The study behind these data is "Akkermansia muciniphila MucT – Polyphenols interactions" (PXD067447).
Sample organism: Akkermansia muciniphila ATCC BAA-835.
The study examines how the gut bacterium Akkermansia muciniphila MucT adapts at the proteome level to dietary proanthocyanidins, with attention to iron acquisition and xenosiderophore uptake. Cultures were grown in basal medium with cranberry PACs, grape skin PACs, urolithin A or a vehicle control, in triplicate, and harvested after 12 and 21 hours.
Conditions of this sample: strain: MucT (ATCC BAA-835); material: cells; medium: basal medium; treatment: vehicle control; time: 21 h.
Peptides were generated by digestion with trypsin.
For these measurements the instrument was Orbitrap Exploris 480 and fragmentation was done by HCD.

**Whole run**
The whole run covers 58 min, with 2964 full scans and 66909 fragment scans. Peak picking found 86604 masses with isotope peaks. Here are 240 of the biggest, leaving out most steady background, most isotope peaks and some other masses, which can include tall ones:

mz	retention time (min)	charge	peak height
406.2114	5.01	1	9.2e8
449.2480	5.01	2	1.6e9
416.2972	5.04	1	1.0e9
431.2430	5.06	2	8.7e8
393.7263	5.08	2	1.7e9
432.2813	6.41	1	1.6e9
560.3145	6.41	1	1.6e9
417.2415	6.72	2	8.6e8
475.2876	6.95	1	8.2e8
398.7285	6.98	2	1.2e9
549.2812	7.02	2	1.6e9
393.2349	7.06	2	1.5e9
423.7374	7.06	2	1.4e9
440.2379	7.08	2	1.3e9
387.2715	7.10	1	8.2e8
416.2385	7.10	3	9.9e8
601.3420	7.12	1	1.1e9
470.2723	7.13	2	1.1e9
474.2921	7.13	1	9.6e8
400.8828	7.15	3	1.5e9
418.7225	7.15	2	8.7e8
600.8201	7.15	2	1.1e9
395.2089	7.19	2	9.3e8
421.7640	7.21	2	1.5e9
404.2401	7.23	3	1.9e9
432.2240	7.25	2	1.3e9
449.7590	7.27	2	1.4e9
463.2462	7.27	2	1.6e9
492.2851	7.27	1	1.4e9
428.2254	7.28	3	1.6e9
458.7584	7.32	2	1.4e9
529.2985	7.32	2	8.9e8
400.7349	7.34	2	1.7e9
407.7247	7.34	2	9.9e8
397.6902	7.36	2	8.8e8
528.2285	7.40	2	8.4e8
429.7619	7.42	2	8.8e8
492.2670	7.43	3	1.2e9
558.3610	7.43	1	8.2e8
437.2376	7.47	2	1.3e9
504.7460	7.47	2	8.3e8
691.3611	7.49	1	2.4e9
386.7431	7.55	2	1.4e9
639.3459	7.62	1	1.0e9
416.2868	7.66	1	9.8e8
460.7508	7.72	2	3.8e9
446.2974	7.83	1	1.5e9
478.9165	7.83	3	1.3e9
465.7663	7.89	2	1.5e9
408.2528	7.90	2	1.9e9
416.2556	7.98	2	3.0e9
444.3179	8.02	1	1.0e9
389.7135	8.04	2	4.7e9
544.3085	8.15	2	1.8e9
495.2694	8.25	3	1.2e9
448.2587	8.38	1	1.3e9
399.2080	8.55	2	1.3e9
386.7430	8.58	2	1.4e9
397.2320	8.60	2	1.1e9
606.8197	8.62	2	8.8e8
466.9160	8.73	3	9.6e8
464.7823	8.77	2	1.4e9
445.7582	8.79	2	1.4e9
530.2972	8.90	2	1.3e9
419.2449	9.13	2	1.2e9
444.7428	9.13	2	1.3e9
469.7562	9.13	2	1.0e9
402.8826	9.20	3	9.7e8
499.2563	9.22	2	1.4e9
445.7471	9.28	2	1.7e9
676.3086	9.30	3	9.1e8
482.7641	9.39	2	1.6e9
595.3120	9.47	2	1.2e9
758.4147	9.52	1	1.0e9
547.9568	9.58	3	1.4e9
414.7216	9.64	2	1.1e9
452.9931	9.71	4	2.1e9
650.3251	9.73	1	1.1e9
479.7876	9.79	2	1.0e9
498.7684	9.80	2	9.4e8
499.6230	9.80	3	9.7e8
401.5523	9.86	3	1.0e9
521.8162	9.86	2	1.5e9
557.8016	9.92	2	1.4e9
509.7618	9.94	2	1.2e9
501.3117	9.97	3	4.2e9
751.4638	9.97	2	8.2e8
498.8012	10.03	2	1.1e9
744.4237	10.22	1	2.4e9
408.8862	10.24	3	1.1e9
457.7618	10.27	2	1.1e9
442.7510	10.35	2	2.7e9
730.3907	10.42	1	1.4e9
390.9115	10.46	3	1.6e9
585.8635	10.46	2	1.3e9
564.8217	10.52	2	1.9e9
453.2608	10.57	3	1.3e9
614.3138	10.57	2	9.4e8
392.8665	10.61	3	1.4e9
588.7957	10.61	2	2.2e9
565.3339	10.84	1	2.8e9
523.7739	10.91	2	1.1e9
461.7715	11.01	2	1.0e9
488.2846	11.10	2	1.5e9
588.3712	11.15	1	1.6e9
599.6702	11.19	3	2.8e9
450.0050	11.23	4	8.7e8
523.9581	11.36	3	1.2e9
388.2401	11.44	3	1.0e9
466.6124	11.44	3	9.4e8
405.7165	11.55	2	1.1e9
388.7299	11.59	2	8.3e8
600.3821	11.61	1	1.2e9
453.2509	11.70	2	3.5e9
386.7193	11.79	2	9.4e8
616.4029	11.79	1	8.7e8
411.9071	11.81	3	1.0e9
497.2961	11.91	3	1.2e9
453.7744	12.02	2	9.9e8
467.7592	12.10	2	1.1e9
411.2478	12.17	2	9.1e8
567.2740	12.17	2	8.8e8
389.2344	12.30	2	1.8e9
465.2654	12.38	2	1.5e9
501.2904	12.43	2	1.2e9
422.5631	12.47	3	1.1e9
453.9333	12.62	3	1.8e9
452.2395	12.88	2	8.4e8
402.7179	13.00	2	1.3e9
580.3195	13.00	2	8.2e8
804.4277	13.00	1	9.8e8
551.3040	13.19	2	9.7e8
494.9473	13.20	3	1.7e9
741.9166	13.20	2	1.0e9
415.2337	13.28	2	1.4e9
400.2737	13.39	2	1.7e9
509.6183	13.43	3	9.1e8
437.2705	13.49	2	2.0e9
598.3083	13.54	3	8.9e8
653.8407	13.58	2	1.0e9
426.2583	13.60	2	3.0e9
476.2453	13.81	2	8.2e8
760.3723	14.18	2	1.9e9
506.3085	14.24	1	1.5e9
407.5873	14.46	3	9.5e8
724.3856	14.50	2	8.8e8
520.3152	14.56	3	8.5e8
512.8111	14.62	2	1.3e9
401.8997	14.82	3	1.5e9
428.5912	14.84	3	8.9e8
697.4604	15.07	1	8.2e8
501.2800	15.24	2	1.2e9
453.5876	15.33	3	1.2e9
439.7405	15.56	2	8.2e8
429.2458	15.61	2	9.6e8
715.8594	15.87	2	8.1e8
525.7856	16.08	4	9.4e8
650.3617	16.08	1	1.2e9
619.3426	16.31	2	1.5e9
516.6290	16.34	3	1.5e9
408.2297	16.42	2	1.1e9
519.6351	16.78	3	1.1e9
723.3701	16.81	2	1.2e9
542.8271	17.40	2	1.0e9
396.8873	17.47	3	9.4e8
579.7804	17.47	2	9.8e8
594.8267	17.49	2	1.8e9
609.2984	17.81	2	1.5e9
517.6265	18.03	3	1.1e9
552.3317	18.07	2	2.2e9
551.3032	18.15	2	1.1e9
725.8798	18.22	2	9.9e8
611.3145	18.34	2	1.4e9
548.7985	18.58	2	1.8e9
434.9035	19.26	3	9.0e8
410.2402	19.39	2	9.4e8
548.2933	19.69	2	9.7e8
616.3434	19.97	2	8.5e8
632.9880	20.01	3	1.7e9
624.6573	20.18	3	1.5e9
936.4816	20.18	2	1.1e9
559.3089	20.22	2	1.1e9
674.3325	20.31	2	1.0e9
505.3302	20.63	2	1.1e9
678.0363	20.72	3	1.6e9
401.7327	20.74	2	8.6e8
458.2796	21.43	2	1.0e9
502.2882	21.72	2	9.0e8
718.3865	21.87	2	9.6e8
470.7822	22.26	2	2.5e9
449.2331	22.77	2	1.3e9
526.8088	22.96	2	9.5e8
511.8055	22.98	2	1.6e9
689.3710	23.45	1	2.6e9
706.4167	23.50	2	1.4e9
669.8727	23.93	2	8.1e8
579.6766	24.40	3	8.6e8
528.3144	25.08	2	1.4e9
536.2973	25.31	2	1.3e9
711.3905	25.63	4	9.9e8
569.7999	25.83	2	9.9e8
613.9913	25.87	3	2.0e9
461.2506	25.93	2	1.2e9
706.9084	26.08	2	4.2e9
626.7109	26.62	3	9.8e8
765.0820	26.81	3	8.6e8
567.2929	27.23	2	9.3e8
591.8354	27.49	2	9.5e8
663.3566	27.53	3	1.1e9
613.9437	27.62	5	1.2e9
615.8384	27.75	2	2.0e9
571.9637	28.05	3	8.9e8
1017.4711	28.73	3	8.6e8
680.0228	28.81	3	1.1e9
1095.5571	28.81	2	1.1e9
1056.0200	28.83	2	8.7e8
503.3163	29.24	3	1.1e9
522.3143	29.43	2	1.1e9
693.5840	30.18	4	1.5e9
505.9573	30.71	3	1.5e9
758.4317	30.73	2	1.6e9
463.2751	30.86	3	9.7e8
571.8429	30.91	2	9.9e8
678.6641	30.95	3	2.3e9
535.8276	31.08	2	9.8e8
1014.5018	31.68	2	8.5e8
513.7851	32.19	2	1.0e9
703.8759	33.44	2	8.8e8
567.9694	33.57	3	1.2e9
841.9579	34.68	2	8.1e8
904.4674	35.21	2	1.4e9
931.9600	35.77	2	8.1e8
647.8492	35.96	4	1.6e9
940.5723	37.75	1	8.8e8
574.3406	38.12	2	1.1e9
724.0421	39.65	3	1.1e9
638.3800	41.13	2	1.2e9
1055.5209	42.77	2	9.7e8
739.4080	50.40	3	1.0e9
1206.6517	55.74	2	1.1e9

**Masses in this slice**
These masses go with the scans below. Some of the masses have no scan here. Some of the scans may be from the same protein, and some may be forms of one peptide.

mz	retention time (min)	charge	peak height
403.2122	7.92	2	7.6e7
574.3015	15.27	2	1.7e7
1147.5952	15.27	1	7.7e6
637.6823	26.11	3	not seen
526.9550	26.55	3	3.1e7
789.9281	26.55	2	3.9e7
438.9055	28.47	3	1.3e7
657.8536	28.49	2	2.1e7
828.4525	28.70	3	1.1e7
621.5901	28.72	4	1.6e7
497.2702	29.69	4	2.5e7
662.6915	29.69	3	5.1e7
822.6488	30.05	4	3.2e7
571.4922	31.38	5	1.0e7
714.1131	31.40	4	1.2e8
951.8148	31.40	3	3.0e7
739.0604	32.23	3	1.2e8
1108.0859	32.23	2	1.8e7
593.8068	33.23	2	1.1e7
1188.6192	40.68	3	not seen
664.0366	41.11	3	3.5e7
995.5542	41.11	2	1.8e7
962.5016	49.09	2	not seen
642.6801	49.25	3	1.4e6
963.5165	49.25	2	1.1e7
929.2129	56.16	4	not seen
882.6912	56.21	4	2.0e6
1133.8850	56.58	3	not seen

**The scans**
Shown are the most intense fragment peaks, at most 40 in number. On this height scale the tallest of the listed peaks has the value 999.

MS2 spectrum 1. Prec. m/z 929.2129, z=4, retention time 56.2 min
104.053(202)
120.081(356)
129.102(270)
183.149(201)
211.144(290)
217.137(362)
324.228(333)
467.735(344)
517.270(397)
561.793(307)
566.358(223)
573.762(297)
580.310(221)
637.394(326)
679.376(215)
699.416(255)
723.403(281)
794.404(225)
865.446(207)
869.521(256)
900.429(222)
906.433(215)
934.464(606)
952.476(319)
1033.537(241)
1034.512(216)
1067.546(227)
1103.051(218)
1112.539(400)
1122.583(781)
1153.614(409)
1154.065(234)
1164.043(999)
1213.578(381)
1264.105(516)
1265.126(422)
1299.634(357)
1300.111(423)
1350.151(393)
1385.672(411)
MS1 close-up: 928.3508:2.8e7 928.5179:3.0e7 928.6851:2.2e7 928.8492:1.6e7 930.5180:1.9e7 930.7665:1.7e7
Match: TGRAEASGDAFTIMTADELDFAAAVENFIGKPIER
Assignment confidence: 60%
From: DEAD/DEAH box helicase domain protein (Amuc_2025, B2UP64), if the peptide is right
Ion assignments:
* 120.081 = imm F
* 573.762 = b12-H2O++
* 699.416 = y6
* 1067.546 = y19++
* 1103.051 = y20++
* 104.053 = imm M

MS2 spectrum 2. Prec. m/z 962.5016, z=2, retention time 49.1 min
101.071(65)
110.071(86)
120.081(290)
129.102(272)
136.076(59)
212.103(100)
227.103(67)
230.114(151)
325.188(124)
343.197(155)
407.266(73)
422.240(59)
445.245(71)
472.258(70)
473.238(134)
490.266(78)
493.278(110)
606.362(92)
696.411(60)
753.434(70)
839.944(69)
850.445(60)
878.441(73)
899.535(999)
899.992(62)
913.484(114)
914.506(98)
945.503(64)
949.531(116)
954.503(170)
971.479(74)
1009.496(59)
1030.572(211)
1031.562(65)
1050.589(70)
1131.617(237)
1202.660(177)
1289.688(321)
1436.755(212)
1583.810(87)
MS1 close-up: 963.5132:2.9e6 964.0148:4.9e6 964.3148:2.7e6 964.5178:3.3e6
Match: QTLFFSAT[Dehydrated]M[Oxidation]PPVIAGFAK
Assignment confidence: 25%
Runners-up: QTLFFS[Dehydrated]ATM[Oxidation]PPVIAGFAK (15%)
The peaks do not settle the modification site.
From: DEAD/DEAH box helicase domain protein (Amuc_2025, B2UP64), if the peptide is right
Ion assignments, taking the likeliest candidate:
* 899.535 = y9
* 120.081 = imm F
* 129.102 = y1-H2O
* 343.197 = b3
* 230.114 = b2
* 473.238 = b4-NH3
* 325.188 = b3-H2O
* 493.278 = y5
* 212.103 = b2-H2O
* 606.362 = y6
* 490.266 = b4
* 407.266 = PPVI internal
* 878.441 = b8
* 472.258 = b4-H2O
* 101.071 = a1
* 850.445 = a8
* 422.240 = y4

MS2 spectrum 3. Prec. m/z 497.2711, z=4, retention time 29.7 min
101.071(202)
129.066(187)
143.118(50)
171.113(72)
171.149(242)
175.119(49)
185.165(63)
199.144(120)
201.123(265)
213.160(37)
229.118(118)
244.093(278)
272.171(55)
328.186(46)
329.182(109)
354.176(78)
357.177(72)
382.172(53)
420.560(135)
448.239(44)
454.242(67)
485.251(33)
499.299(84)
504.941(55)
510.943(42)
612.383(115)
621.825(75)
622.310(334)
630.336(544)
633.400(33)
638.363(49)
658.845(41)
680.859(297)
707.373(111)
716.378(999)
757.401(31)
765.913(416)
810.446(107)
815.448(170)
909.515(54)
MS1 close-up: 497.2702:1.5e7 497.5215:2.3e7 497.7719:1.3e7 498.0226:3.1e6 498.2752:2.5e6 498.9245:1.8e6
Match: GADIVVATPGRLVDHFYR
Assignment confidence: 99%
From: DEAD/DEAH box helicase domain protein (Amuc_2025, B2UP64)
Ion assignments:
* 716.378 = y12++
* 630.336 = y10++
* 765.913 = y13++
* 622.310 = y4
* 680.859 = y11++
* 244.093 = b3
* 201.123 = DI-CO internal
* 171.149 = VV-CO internal
* 101.071 = a2
* 129.066 = b2
* 815.448 = y14++
* 420.560 = y10+++
* 199.144 = VV internal
* 229.118 = DI internal
* 707.373 = y12-H2O++
* 329.182 = a4
* 621.825 = y10-NH3++
* 171.113 = VA internal
* 357.177 = b4
* 454.242 = y11+++
* 185.165 = IV-CO internal
* 143.118 = VA-CO internal
* 175.119 = y1
* 638.363 = PGRLVD internal
* 328.186 = DIV internal
* 510.943 = y13+++
* 213.160 = IV internal
* 485.251 = y3
* 757.401 = y13-NH3++

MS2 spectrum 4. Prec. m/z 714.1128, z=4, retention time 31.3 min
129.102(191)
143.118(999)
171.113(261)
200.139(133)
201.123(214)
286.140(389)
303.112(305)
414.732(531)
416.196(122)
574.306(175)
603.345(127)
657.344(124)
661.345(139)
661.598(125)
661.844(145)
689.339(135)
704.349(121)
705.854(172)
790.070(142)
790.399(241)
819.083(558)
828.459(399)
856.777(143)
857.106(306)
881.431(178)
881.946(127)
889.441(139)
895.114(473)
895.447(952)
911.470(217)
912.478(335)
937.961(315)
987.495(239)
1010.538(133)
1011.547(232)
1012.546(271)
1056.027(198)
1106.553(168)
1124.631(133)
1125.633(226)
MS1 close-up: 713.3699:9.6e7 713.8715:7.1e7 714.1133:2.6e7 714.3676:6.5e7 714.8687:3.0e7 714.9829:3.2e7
Match: GIDISGVTHVINYRVPENAEDYVHR
Assignment confidence: 90%
From: DEAD/DEAH box helicase domain protein (Amuc_2025, B2UP64)
Ion assignments:
* 143.118 = a2
* 895.447 = y23+++ isotope
* 819.083 = y21+++
* 895.114 = y23+++
* 286.140 = b3
* 937.961 = y15++
* 857.106 = y22+++ isotope
* 171.113 = b2
* 790.399 = y20+++ isotope
* 987.495 = y16++
* 201.123 = IS internal
* 1056.027 = y17++
* 881.431 = y14++
* 574.306 = y4
* 1106.553 = y18++
* 856.777 = y22+++
* 790.070 = y20+++
* 689.339 = y5
* 704.349 = y17+++
Further peaks fit a co-eluting peptide: NGMLVAQDFFRK/2 at m/z 713.37, with b3 303.112, b4 416.196, y7 911.470, y8 1010.538

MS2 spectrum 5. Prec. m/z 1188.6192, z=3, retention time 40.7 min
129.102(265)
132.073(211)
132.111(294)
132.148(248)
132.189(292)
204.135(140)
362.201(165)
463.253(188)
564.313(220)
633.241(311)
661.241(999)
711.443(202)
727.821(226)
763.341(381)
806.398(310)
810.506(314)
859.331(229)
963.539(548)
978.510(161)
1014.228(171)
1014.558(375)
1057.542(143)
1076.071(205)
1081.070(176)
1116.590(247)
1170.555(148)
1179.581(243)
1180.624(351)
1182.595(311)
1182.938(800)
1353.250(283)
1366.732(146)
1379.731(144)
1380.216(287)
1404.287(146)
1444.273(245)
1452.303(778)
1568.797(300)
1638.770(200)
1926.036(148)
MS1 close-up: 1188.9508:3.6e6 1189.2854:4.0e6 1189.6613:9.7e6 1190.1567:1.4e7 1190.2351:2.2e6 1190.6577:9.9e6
Match: C[Propionamide]GYEHPTPIQEQAIPIILEGRDLIGASQTGTGK
Assignment confidence: 25%
Runners-up: C[Propionamide]GYEHPTPIQEQAIPLILEGRDLIGASQTGTGK (10%)
The I/L forms fit the peaks equally well.
From: DEAD/DEAH box helicase domain protein (Amuc_2025, B2UP64), if the peptide is right
Ion assignments, taking the likeliest candidate:
* 661.241 = b5
* 1182.938 = prec-NH3+++
* 1452.303 = y28++
* 963.539 = y19++
* 763.341 = b13++
* 1014.558 = y11-H2O
* 1182.595 = prec-H2O+++
* 633.241 = a5
* 806.398 = y9
* 1353.250 = y26++
* 129.102 = y1-H2O
* 859.331 = b7
* 727.821 = b12++
* 1638.770 = b14
* 463.253 = y5
* 362.201 = y4
* 1926.036 = y19
* 1379.731 = b24++
* 204.135 = y2

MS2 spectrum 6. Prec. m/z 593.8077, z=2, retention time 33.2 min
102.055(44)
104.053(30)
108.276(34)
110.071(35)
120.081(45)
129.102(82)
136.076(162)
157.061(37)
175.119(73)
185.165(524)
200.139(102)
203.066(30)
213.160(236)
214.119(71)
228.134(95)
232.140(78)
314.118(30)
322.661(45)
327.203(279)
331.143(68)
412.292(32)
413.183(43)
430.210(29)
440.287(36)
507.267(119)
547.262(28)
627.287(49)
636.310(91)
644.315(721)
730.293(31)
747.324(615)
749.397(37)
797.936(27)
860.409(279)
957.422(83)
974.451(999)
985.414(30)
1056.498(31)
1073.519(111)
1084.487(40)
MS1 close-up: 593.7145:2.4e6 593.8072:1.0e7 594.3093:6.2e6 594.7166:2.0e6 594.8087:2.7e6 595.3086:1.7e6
Match: IVNLCPWEGR
Assignment confidence: 99%
From: DEAD/DEAH box helicase domain protein (Amuc_2025, B2UP64)
Ion assignments:
* 974.451 = y8
* 644.315 = y5
* 747.324 = y6
* 185.165 = a2
* 327.203 = b3
* 860.409 = y7
* 213.160 = b2
* 1073.519 = y9
* 200.139 = NL-CO internal
* 228.134 = NL internal
* 957.422 = y8-NH3
* 232.140 = y2
* 175.119 = y1
* 214.119 = VN internal
* 331.143 = NLC internal
* 627.287 = y5-NH3
* 322.661 = y5++
* 102.055 = imm E
* 413.183 = PWE internal
* 440.287 = b4
* 412.292 = a4
* 730.293 = y6-NH3
* 1056.498 = y9-NH3
* 430.210 = VNLC internal
* 547.262 = y4

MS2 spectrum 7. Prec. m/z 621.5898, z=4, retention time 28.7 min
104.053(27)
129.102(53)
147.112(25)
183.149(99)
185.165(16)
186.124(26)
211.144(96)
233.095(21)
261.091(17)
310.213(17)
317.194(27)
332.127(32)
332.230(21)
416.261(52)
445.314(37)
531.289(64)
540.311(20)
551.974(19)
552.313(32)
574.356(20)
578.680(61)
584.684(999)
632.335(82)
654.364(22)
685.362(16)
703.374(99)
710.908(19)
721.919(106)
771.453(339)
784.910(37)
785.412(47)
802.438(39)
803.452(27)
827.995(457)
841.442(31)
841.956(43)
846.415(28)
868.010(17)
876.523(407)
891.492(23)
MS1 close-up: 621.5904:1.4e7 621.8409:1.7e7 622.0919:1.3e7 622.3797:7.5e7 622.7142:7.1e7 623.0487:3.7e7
Match: MEALKGFKSGKYDILVATDVAAR
Assignment confidence: 90%
From: DEAD/DEAH box helicase domain protein (Amuc_2025, B2UP64)
Ion assignments:
* 703.374 = y7
* 632.335 = y6
* 531.289 = y5
* 416.261 = y4
* 785.412 = y8-NH3
* 802.438 = y8
* 784.910 = b14++
* 332.127 = b3
* 841.442 = b15++
* 317.194 = y3
* 104.053 = imm M
* 233.095 = a2
* 261.091 = b2
* 685.362 = y7-H2O

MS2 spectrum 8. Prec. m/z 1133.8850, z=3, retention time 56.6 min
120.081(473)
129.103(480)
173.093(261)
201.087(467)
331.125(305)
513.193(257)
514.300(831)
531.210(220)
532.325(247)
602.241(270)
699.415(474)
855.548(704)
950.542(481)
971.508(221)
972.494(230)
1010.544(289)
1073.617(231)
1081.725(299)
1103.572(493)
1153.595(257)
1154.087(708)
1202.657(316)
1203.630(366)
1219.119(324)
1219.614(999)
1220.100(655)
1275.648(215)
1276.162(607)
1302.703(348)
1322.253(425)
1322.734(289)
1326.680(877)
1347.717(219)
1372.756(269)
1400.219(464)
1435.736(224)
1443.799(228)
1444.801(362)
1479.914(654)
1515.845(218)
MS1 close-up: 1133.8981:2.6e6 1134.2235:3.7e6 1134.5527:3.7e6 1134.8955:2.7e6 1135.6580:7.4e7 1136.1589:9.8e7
Match: AEASGDAFTIMTADELDFAAAVENFIGKPIER
Assignment confidence: 90%
From: DEAD/DEAH box helicase domain protein (Amuc_2025, B2UP64)
Ion assignments:
* 514.300 = y4
* 699.415 = y6
* 120.081 = imm F
* 201.087 = b2
* 1444.801 = y13 isotope
* 1219.119 = y22++
* 1202.657 = y10
* 331.125 = ASGD internal
* 602.241 = b7
* 1372.756 = y12
* 173.093 = a2
* 513.193 = b6-H2O
* 1153.595 = y21++
* 1073.617 = y9
* 1443.799 = y13
* 531.210 = b6
* 1275.648 = y23++

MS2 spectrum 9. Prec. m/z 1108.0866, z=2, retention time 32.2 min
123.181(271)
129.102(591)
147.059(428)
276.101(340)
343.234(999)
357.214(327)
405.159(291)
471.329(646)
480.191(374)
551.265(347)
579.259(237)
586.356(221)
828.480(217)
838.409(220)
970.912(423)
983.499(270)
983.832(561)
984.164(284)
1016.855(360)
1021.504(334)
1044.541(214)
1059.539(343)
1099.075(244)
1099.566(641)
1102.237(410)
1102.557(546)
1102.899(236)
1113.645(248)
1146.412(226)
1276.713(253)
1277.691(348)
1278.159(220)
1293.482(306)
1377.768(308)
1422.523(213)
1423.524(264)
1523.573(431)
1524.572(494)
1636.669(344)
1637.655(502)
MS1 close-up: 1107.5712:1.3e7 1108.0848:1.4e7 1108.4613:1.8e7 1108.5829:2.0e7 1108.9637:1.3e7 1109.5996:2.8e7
Match: KLDGFNYTYTALLEDKPVK
Assignment confidence: 90%
From: DEAD/DEAH box helicase domain protein (Amuc_2025, B2UP64)
Ion assignments:
* 343.234 = y3
* 471.329 = y4
* 1099.566 = prec-NH3++
* 129.102 = y1-H2O
* 357.214 = b3
* 1377.768 = y12
* 1276.713 = y11
* 1113.645 = y10
* 1099.075 = prec-H2O++
* 586.356 = y5
* 838.409 = b7
* 828.480 = y7

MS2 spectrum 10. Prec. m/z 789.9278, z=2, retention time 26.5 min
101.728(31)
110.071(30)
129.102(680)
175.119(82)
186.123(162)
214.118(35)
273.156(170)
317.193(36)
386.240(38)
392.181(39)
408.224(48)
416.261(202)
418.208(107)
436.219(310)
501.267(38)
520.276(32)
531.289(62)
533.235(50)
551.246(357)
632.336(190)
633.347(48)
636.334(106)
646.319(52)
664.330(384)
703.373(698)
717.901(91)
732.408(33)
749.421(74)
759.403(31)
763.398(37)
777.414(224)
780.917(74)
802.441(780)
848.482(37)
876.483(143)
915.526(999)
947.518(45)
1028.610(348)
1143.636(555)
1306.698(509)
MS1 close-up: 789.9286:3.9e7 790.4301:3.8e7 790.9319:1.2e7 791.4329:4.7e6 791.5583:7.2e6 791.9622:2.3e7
Against scan 7, the neutral mass is about 904.49 Da lighter. Recurring here: that scan's y3, y4, y5, y6, y7 and y8.
Match: SGKYDILVATDVAAR
Assignment confidence: 99%
From: DEAD/DEAH box helicase domain protein (Amuc_2025, B2UP64)
Ion assignments:
* 915.526 = y9
* 802.441 = y8
* 703.373 = y7
* 1143.636 = y11
* 1306.698 = y12
* 664.330 = b6
* 551.246 = b5
* 1028.610 = y10
* 436.219 = b4
* 777.414 = b7
* 416.261 = y4
* 632.336 = y6
* 273.156 = b3
* 186.123 = GK internal
* 876.483 = b8
* 418.208 = b4-H2O
* 636.334 = a6
* 717.901 = y13++
* 175.119 = y1
* 780.917 = prec-H2O++
* 749.421 = a7
* 531.289 = y5
* 646.319 = b6-H2O
* 533.235 = b5-H2O
* 408.224 = a4
* 947.518 = b9
* 392.181 = YDI internal
* 848.482 = a8
* 317.193 = y3
* 520.276 = KYDI internal
* 759.403 = b7-H2O

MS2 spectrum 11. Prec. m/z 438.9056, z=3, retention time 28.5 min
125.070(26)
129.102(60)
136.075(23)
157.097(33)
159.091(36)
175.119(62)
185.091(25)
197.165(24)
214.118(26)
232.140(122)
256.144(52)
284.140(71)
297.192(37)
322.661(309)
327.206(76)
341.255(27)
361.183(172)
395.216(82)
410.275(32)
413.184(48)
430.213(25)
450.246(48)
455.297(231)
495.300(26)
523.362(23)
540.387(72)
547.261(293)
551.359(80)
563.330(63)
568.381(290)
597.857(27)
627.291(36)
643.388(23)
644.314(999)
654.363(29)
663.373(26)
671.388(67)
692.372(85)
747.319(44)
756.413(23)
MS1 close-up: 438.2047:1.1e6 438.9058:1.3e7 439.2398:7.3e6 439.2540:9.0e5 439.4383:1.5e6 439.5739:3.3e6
Against scan 6, this peptide measures about 128.09 Da heavier. Shared peaks include scan 6's y1, y2, y4, y5, y5++ and y6. Shifted by that mass: scan 6's b2 to 341.255 (b3 here), b3 to 455.297 (b4 here), b4 to 568.381 (b5 here).
Match: KIVNLCPWEGR
Assignment confidence: 99%
From: DEAD/DEAH box helicase domain protein (Amuc_2025, B2UP64)
Ion assignments:
* 644.314 = y5
* 322.661 = y5++
* 547.261 = y4
* 568.381 = b5
* 455.297 = b4
* 361.183 = y3
* 232.140 = y2
* 551.359 = b5-NH3
* 540.387 = a5
* 284.140 = PW internal
* 671.388 = b6
* 175.119 = y1
* 256.144 = PW-CO internal
* 413.184 = PWE internal
* 747.319 = y6
* 627.291 = y5-NH3
* 159.091 = imm W
* 654.363 = b6-NH3
* 341.255 = b3
* 214.118 = VN internal
* 430.213 = VNLC internal

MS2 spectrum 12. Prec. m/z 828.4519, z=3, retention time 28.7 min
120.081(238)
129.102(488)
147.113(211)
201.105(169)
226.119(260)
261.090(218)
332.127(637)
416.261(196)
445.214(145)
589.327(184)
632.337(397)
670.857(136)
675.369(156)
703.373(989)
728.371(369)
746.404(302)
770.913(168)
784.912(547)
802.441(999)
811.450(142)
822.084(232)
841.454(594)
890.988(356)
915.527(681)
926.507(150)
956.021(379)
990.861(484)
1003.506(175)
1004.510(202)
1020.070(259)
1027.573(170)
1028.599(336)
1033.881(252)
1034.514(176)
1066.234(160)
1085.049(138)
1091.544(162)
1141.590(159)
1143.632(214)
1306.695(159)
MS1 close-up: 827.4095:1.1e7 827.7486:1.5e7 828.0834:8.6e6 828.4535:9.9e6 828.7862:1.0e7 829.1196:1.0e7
The same neutral mass as scan 7, at another charge and at about the same time. Recurring here: scan 7's b2, b3, b14++, b15++, y4, y6, y7 and y8.
Match: MEALKGFKSGKYDILVATDVAAR
Assignment confidence: 99%
From: DEAD/DEAH box helicase domain protein (Amuc_2025, B2UP64)
Ion assignments:
* 802.441 = y8
* 703.373 = y7
* 915.527 = y9
* 332.127 = b3
* 841.454 = b15++
* 784.912 = b14++
* 632.337 = y6
* 956.021 = y18++
* 728.371 = b13++
* 890.988 = b16++
* 1020.070 = y19++
* 120.081 = imm F
* 261.090 = b2
* 1143.632 = y11
* 416.261 = y4
* 589.327 = b11++
* 1306.695 = y12
* 926.507 = b17++
* 445.214 = b4
* 670.857 = b12++

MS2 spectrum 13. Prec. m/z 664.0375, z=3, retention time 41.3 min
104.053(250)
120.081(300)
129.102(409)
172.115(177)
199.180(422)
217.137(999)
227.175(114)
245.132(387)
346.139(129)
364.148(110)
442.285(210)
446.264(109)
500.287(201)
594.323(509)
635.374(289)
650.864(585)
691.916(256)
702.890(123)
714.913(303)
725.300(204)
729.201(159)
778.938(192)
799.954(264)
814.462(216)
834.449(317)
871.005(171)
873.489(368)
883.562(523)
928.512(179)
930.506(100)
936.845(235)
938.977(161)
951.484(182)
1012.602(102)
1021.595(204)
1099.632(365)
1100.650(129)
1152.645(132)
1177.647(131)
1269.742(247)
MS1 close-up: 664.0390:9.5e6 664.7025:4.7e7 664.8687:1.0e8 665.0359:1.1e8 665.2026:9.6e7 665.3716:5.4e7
Match: MLFSELGLSEPVLKAVEK
Assignment confidence: 90%
From: DEAD/DEAH box helicase domain protein (Amuc_2025, B2UP64)
Ion assignments:
* 217.137 = a2
* 883.562 = y8
* 129.102 = y1-H2O
* 245.132 = b2
* 873.489 = y16++
* 1099.632 = y10
* 120.081 = imm F
* 635.374 = y12++
* 799.954 = y15++
* 691.916 = y13++
* 104.053 = imm M
* 1269.742 = y12
* 442.285 = y8++
* 346.139 = FSE-H2O internal
* 364.148 = FSE internal
* 446.264 = y4
* 1012.602 = y9

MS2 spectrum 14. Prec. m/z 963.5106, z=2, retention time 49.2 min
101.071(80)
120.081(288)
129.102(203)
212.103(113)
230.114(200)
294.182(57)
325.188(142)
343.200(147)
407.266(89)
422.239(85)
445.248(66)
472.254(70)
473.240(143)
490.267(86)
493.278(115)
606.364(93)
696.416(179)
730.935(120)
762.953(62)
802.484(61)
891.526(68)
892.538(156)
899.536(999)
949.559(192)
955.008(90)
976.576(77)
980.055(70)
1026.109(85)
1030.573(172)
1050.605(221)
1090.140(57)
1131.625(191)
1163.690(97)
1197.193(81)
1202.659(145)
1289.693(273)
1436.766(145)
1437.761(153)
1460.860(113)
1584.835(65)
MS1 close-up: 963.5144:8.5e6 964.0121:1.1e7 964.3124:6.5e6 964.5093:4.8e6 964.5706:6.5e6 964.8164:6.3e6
Match: QTLFFSATMPPVIAGFAK
Assignment confidence: 98%
From: DEAD/DEAH box helicase domain protein (Amuc_2025, B2UP64)
Ion assignments:
* 899.536 = y9
* 120.081 = imm F
* 1289.693 = y13
* 129.102 = y1-H2O
* 230.114 = b2
* 1131.625 = y11
* 1030.573 = y10
* 1437.761 = y14 isotope
* 343.200 = b3
* 1202.659 = y12
* 1436.766 = y14
* 473.240 = b4-NH3
* 325.188 = b3-H2O
* 493.278 = y5
* 212.103 = b2-H2O
* 606.364 = y6
* 955.008 = prec-NH3++
* 407.266 = PPVI internal
* 490.267 = b4
* 422.239 = y4
* 101.071 = a1
* 472.254 = b4-H2O
* 802.484 = y8
* 294.182 = PPV internal
Further peaks fit a co-eluting peptide: KSLNEIKDKLLELGLSLGVQVDPSLLTGPVPQAKPR/4 at m/z 964.06, with y6 696.416, y8 892.538, y9 949.559, y10 1050.605, y11 1163.690, y14 1460.860

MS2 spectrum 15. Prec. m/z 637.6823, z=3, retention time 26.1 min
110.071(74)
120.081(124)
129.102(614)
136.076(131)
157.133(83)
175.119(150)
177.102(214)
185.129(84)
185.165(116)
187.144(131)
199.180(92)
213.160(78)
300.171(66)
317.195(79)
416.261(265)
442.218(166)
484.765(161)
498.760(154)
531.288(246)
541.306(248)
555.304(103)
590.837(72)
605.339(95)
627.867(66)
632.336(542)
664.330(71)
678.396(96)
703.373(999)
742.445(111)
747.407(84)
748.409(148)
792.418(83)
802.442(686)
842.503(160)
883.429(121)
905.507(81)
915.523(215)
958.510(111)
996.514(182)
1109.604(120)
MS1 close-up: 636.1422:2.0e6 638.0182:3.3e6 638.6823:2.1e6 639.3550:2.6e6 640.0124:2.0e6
Relative to scan 10, the neutral mass is about 332.18 Da heavier. The peaks in common include scan 10's y1, y3, y4, y5, y6, y7, y8 and y9. Moved by the same mass: scan 10's b3 to 605.339 (b6 here), b5 to 883.429 (b8 here), b6 to 996.514 (b9 here), b7 to 1109.604 (b10 here).
Match: GFKSGKYDILVATDVAAR
Assignment confidence: 99%
From: DEAD/DEAH box helicase domain protein (Amuc_2025, B2UP64)
Ion assignments:
* 703.373 = y7
* 802.442 = y8
* 632.336 = y6
* 416.261 = y4
* 531.288 = y5
* 915.523 = y9
* 177.102 = a2
* 996.514 = b9
* 442.218 = b8++
* 498.760 = b9++
* 175.119 = y1
* 136.076 = imm Y
* 120.081 = imm F
* 883.429 = b8
* 1109.604 = b10
* 185.165 = LV-CO internal
* 555.304 = b10++
* 605.339 = b6
* 317.195 = y3
* 213.160 = LV internal

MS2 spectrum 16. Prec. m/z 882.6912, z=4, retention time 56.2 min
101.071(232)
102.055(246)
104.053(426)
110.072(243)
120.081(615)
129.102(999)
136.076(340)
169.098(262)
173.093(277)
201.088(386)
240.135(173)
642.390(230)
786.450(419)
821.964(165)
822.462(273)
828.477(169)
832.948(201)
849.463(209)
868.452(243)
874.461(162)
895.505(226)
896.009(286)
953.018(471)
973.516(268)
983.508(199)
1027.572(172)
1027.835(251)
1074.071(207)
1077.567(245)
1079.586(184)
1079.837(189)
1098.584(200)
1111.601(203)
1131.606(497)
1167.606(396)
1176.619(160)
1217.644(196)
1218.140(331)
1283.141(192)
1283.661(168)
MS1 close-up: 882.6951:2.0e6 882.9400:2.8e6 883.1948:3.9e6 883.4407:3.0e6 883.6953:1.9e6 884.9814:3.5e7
Compared with scan 8, this peptide measures about 128.10 Da heavier. Recurring here: scan 8's b2. Moved by the same mass, divided by the ion's charge: scan 8's y4 to 642.390 (y5 here), y21++ to 1217.644 (y22++ here).
Match: AEASGDAFTIMTADELDFAAAVENFIGKPIERK
Assignment confidence: 90%
From: DEAD/DEAH box helicase domain protein (Amuc_2025, B2UP64)
Ion assignments:
* 129.102 = y1-H2O
* 120.081 = imm F
* 1131.606 = y20++
* 953.018 = y17++
* 104.053 = imm M
* 786.450 = y14++
* 201.088 = b2
* 1218.140 = y22++ isotope
* 896.009 = y16++ isotope
* 173.093 = a2
* 822.462 = y15++ isotope
* 102.055 = imm E
* 642.390 = y5
* 895.505 = y16++
* 1074.071 = y19++
* 1217.644 = y22++
* 1283.141 = y23++
* 821.964 = y15++

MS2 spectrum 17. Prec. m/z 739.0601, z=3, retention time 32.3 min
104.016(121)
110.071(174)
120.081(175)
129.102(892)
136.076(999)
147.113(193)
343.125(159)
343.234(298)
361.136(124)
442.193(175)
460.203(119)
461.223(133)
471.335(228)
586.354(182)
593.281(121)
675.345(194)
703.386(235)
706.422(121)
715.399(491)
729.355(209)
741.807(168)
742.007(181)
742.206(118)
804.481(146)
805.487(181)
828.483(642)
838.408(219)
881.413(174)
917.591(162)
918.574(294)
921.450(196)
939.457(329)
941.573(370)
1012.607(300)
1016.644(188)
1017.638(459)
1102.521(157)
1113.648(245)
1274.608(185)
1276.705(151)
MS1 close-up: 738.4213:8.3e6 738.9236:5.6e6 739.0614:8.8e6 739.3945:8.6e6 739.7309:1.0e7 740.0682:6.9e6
The same neutral mass as scan 9, in a different charge state and at about the same time. Shared peaks include scan 9's b7, y3, y4, y5, y7, y10 and y11.
Match: KLDGFNYTYTALLEDKPVK
Assignment confidence: 99%
From: DEAD/DEAH box helicase domain protein (Amuc_2025, B2UP64)
Ion assignments:
* 136.076 = imm Y
* 129.102 = y1-H2O
* 828.483 = y7
* 715.399 = y6
* 941.573 = y8
* 939.457 = b8
* 1012.607 = y9
* 343.234 = y3
* 1113.648 = y10
* 471.335 = y4
* 838.408 = b7
* 921.450 = b8-H2O
* 675.345 = b6
* 147.113 = y1
* 1274.608 = b11
* 586.354 = y5
* 120.081 = imm F
* 1102.521 = b9
* 1276.705 = y11
* 461.223 = b8-H2O++
* 593.281 = b10-H2O++

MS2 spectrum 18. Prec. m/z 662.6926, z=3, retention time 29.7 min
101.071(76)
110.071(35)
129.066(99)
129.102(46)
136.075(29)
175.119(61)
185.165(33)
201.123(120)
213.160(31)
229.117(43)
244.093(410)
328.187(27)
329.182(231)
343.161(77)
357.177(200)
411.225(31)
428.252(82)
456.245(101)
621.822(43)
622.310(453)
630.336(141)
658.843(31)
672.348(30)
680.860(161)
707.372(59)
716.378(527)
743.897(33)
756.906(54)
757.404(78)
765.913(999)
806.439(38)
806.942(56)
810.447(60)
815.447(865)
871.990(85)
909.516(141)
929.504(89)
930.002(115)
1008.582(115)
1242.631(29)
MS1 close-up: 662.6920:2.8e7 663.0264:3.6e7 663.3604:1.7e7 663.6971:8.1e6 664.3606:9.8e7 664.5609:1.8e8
The same neutral mass as scan 3, at another charge and at about the same time. Recurring here: scan 3's b4, y1, y4, y10++, y11++, y12++, y13++ and y14++.
Match: GADIVVATPGRLVDHFYR
Assignment confidence: 99%
From: DEAD/DEAH box helicase domain protein (Amuc_2025, B2UP64)
Ion assignments:
* 765.913 = y13++
* 815.447 = y14++
* 716.378 = y12++
* 622.310 = y4
* 244.093 = b3
* 329.182 = a4
* 357.177 = b4
* 680.860 = y11++
* 630.336 = y10++
* 201.123 = DI-CO internal
* 930.002 = y16++ isotope
* 456.245 = b5
* 129.066 = b2
* 929.504 = y16++
* 871.990 = y15++
* 428.252 = a5
* 757.404 = y13-NH3++
* 101.071 = a2
* 175.119 = y1
* 707.372 = y12-H2O++
* 756.906 = y13-H2O++
* 621.822 = y10-NH3++
* 229.117 = DI internal
* 806.439 = b9-H2O
* 110.071 = imm H
* 185.165 = IV-CO internal
* 213.160 = IV internal
* 672.348 = y11-NH3++
* 1242.631 = y10-NH3
* 136.075 = imm Y
* 328.187 = DIV internal

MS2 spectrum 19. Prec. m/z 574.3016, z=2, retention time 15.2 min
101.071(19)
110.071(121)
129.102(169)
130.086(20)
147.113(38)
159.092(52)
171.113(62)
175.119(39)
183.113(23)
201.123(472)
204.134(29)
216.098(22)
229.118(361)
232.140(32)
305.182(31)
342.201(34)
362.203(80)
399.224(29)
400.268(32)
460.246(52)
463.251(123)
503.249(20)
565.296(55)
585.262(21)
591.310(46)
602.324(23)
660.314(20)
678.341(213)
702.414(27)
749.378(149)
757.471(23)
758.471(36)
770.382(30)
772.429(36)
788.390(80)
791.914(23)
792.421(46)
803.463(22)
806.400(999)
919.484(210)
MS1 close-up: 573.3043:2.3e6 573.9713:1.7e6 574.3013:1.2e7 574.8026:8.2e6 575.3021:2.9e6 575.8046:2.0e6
Match: DLIGASQTGTGK
Assignment confidence: 99%
From: DEAD/DEAH box helicase domain protein (Amuc_2025, B2UP64)
Ion assignments:
* 806.400 = y9
* 201.123 = a2
* 229.118 = b2
* 678.341 = y7
* 919.484 = y10
* 129.102 = y1-H2O
* 749.378 = y8
* 463.251 = y5
* 362.203 = y4
* 788.390 = y9-H2O
* 171.113 = IG internal
* 565.296 = prec-H2O++
* 460.246 = y10++
* 591.310 = y6
* 147.113 = y1
* 342.201 = b3
* 305.182 = y3
* 204.134 = y2
* 399.224 = b4
* 216.098 = SQ internal
* 130.086 = y1-NH3
* 101.071 = imm Q

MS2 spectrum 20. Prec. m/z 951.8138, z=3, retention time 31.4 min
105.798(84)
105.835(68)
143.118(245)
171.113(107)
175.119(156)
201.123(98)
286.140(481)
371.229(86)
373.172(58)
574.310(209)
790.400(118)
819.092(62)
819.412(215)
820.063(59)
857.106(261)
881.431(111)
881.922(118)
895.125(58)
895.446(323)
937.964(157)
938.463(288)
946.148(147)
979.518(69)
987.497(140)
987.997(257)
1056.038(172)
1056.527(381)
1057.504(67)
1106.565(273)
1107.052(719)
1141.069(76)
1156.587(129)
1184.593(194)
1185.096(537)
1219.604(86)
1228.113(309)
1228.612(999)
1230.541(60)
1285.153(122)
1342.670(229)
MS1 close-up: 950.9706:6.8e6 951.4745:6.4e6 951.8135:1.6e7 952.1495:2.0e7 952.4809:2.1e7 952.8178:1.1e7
Same neutral mass as scan 4, in a different charge state and at about the same time. The peaks in common include that scan's b2, b3, y4, y15++ and y16++.
Match: GIDISGVTHVINYRVPENAEDYVHR
Assignment confidence: 90%
From: DEAD/DEAH box helicase domain protein (Amuc_2025, B2UP64)
Ion assignments:
* 1185.096 = y20++ isotope
* 286.140 = b3
* 1228.113 = y21++
* 938.463 = y15++ isotope
* 987.997 = y16++ isotope
* 143.118 = a2
* 574.310 = y4
* 1184.593 = y20++
* 937.964 = y15++
* 175.119 = y1
* 946.148 = prec-NH3+++
* 987.497 = y16++
* 171.113 = b2
* 1219.604 = y21-NH3++
* 979.518 = b10
* 373.172 = DISG internal

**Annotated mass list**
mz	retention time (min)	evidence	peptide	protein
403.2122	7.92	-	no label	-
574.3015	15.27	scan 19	DLIGASQTGTGK	DEAD/DEAH box helicase domain protein (B2UP64)
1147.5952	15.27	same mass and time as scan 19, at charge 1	DLIGASQTGTGK	DEAD/DEAH box helicase domain protein (B2UP64)
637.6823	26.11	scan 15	GFKSGKYDILVATDVAAR	DEAD/DEAH box helicase domain protein (B2UP64)
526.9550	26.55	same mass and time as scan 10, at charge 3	SGKYDILVATDVAAR	DEAD/DEAH box helicase domain protein (B2UP64)
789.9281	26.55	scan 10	SGKYDILVATDVAAR	DEAD/DEAH box helicase domain protein (B2UP64)
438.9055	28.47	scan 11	KIVNLCPWEGR	DEAD/DEAH box helicase domain protein (B2UP64)
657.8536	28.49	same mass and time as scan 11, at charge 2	KIVNLCPWEGR	DEAD/DEAH box helicase domain protein (B2UP64)
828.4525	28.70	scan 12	MEALKGFKSGKYDILVATDVAAR	DEAD/DEAH box helicase domain protein (B2UP64)
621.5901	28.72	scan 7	MEALKGFKSGKYDILVATDVAAR	DEAD/DEAH box helicase domain protein (B2UP64)
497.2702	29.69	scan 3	GADIVVATPGRLVDHFYR	DEAD/DEAH box helicase domain protein (B2UP64)
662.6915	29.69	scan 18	GADIVVATPGRLVDHFYR	DEAD/DEAH box helicase domain protein (B2UP64)
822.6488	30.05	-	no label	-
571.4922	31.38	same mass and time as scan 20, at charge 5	GIDISGVTHVINYRVPENAEDYVHR	DEAD/DEAH box helicase domain protein (B2UP64)
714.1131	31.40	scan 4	GIDISGVTHVINYRVPENAEDYVHR	DEAD/DEAH box helicase domain protein (B2UP64)
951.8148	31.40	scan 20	GIDISGVTHVINYRVPENAEDYVHR	DEAD/DEAH box helicase domain protein (B2UP64)
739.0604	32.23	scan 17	KLDGFNYTYTALLEDKPVK	DEAD/DEAH box helicase domain protein (B2UP64)
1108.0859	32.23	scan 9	KLDGFNYTYTALLEDKPVK	DEAD/DEAH box helicase domain protein (B2UP64)
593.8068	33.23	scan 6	IVNLCPWEGR	DEAD/DEAH box helicase domain protein (B2UP64)
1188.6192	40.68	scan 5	C[Propionamide]GYEHPTPIQEQAIPIILEGRDLIGASQTGTGK (only a guess)	DEAD/DEAH box helicase domain protein (B2UP64), if the peptide is right
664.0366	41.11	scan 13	MLFSELGLSEPVLKAVEK	DEAD/DEAH box helicase domain protein (B2UP64)
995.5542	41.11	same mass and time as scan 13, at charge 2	MLFSELGLSEPVLKAVEK	DEAD/DEAH box helicase domain protein (B2UP64)
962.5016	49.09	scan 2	QTLFFSAT[Dehydrated]M[Oxidation]PPVIAGFAK (only a guess)	DEAD/DEAH box helicase domain protein (B2UP64), if the peptide is right
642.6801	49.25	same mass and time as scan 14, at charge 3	QTLFFSATMPPVIAGFAK	DEAD/DEAH box helicase domain protein (B2UP64)
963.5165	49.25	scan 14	QTLFFSATMPPVIAGFAK	DEAD/DEAH box helicase domain protein (B2UP64)
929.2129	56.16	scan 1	TGRAEASGDAFTIMTADELDFAAAVENFIGKPIER (uncertain)	DEAD/DEAH box helicase domain protein (B2UP64), if the peptide is right
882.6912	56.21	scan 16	AEASGDAFTIMTADELDFAAAVENFIGKPIERK	DEAD/DEAH box helicase domain protein (B2UP64)
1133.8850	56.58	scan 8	AEASGDAFTIMTADELDFAAAVENFIGKPIER	DEAD/DEAH box helicase domain protein (B2UP64)

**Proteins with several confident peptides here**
- Scans 3, 4, 6, 7, 8, 9, 10, 11, 12, 13, 14, 15, 16, 17, 18, 19 and 20: 13 peptides of DEAD/DEAH box helicase domain protein (Amuc_2025, B2UP64). These scans cover residues 1-18, 40-51, 118-135, 165-193, 280-327 and 334-385 of its 400 residues. Scans 1, 2 and 5 may belong here too.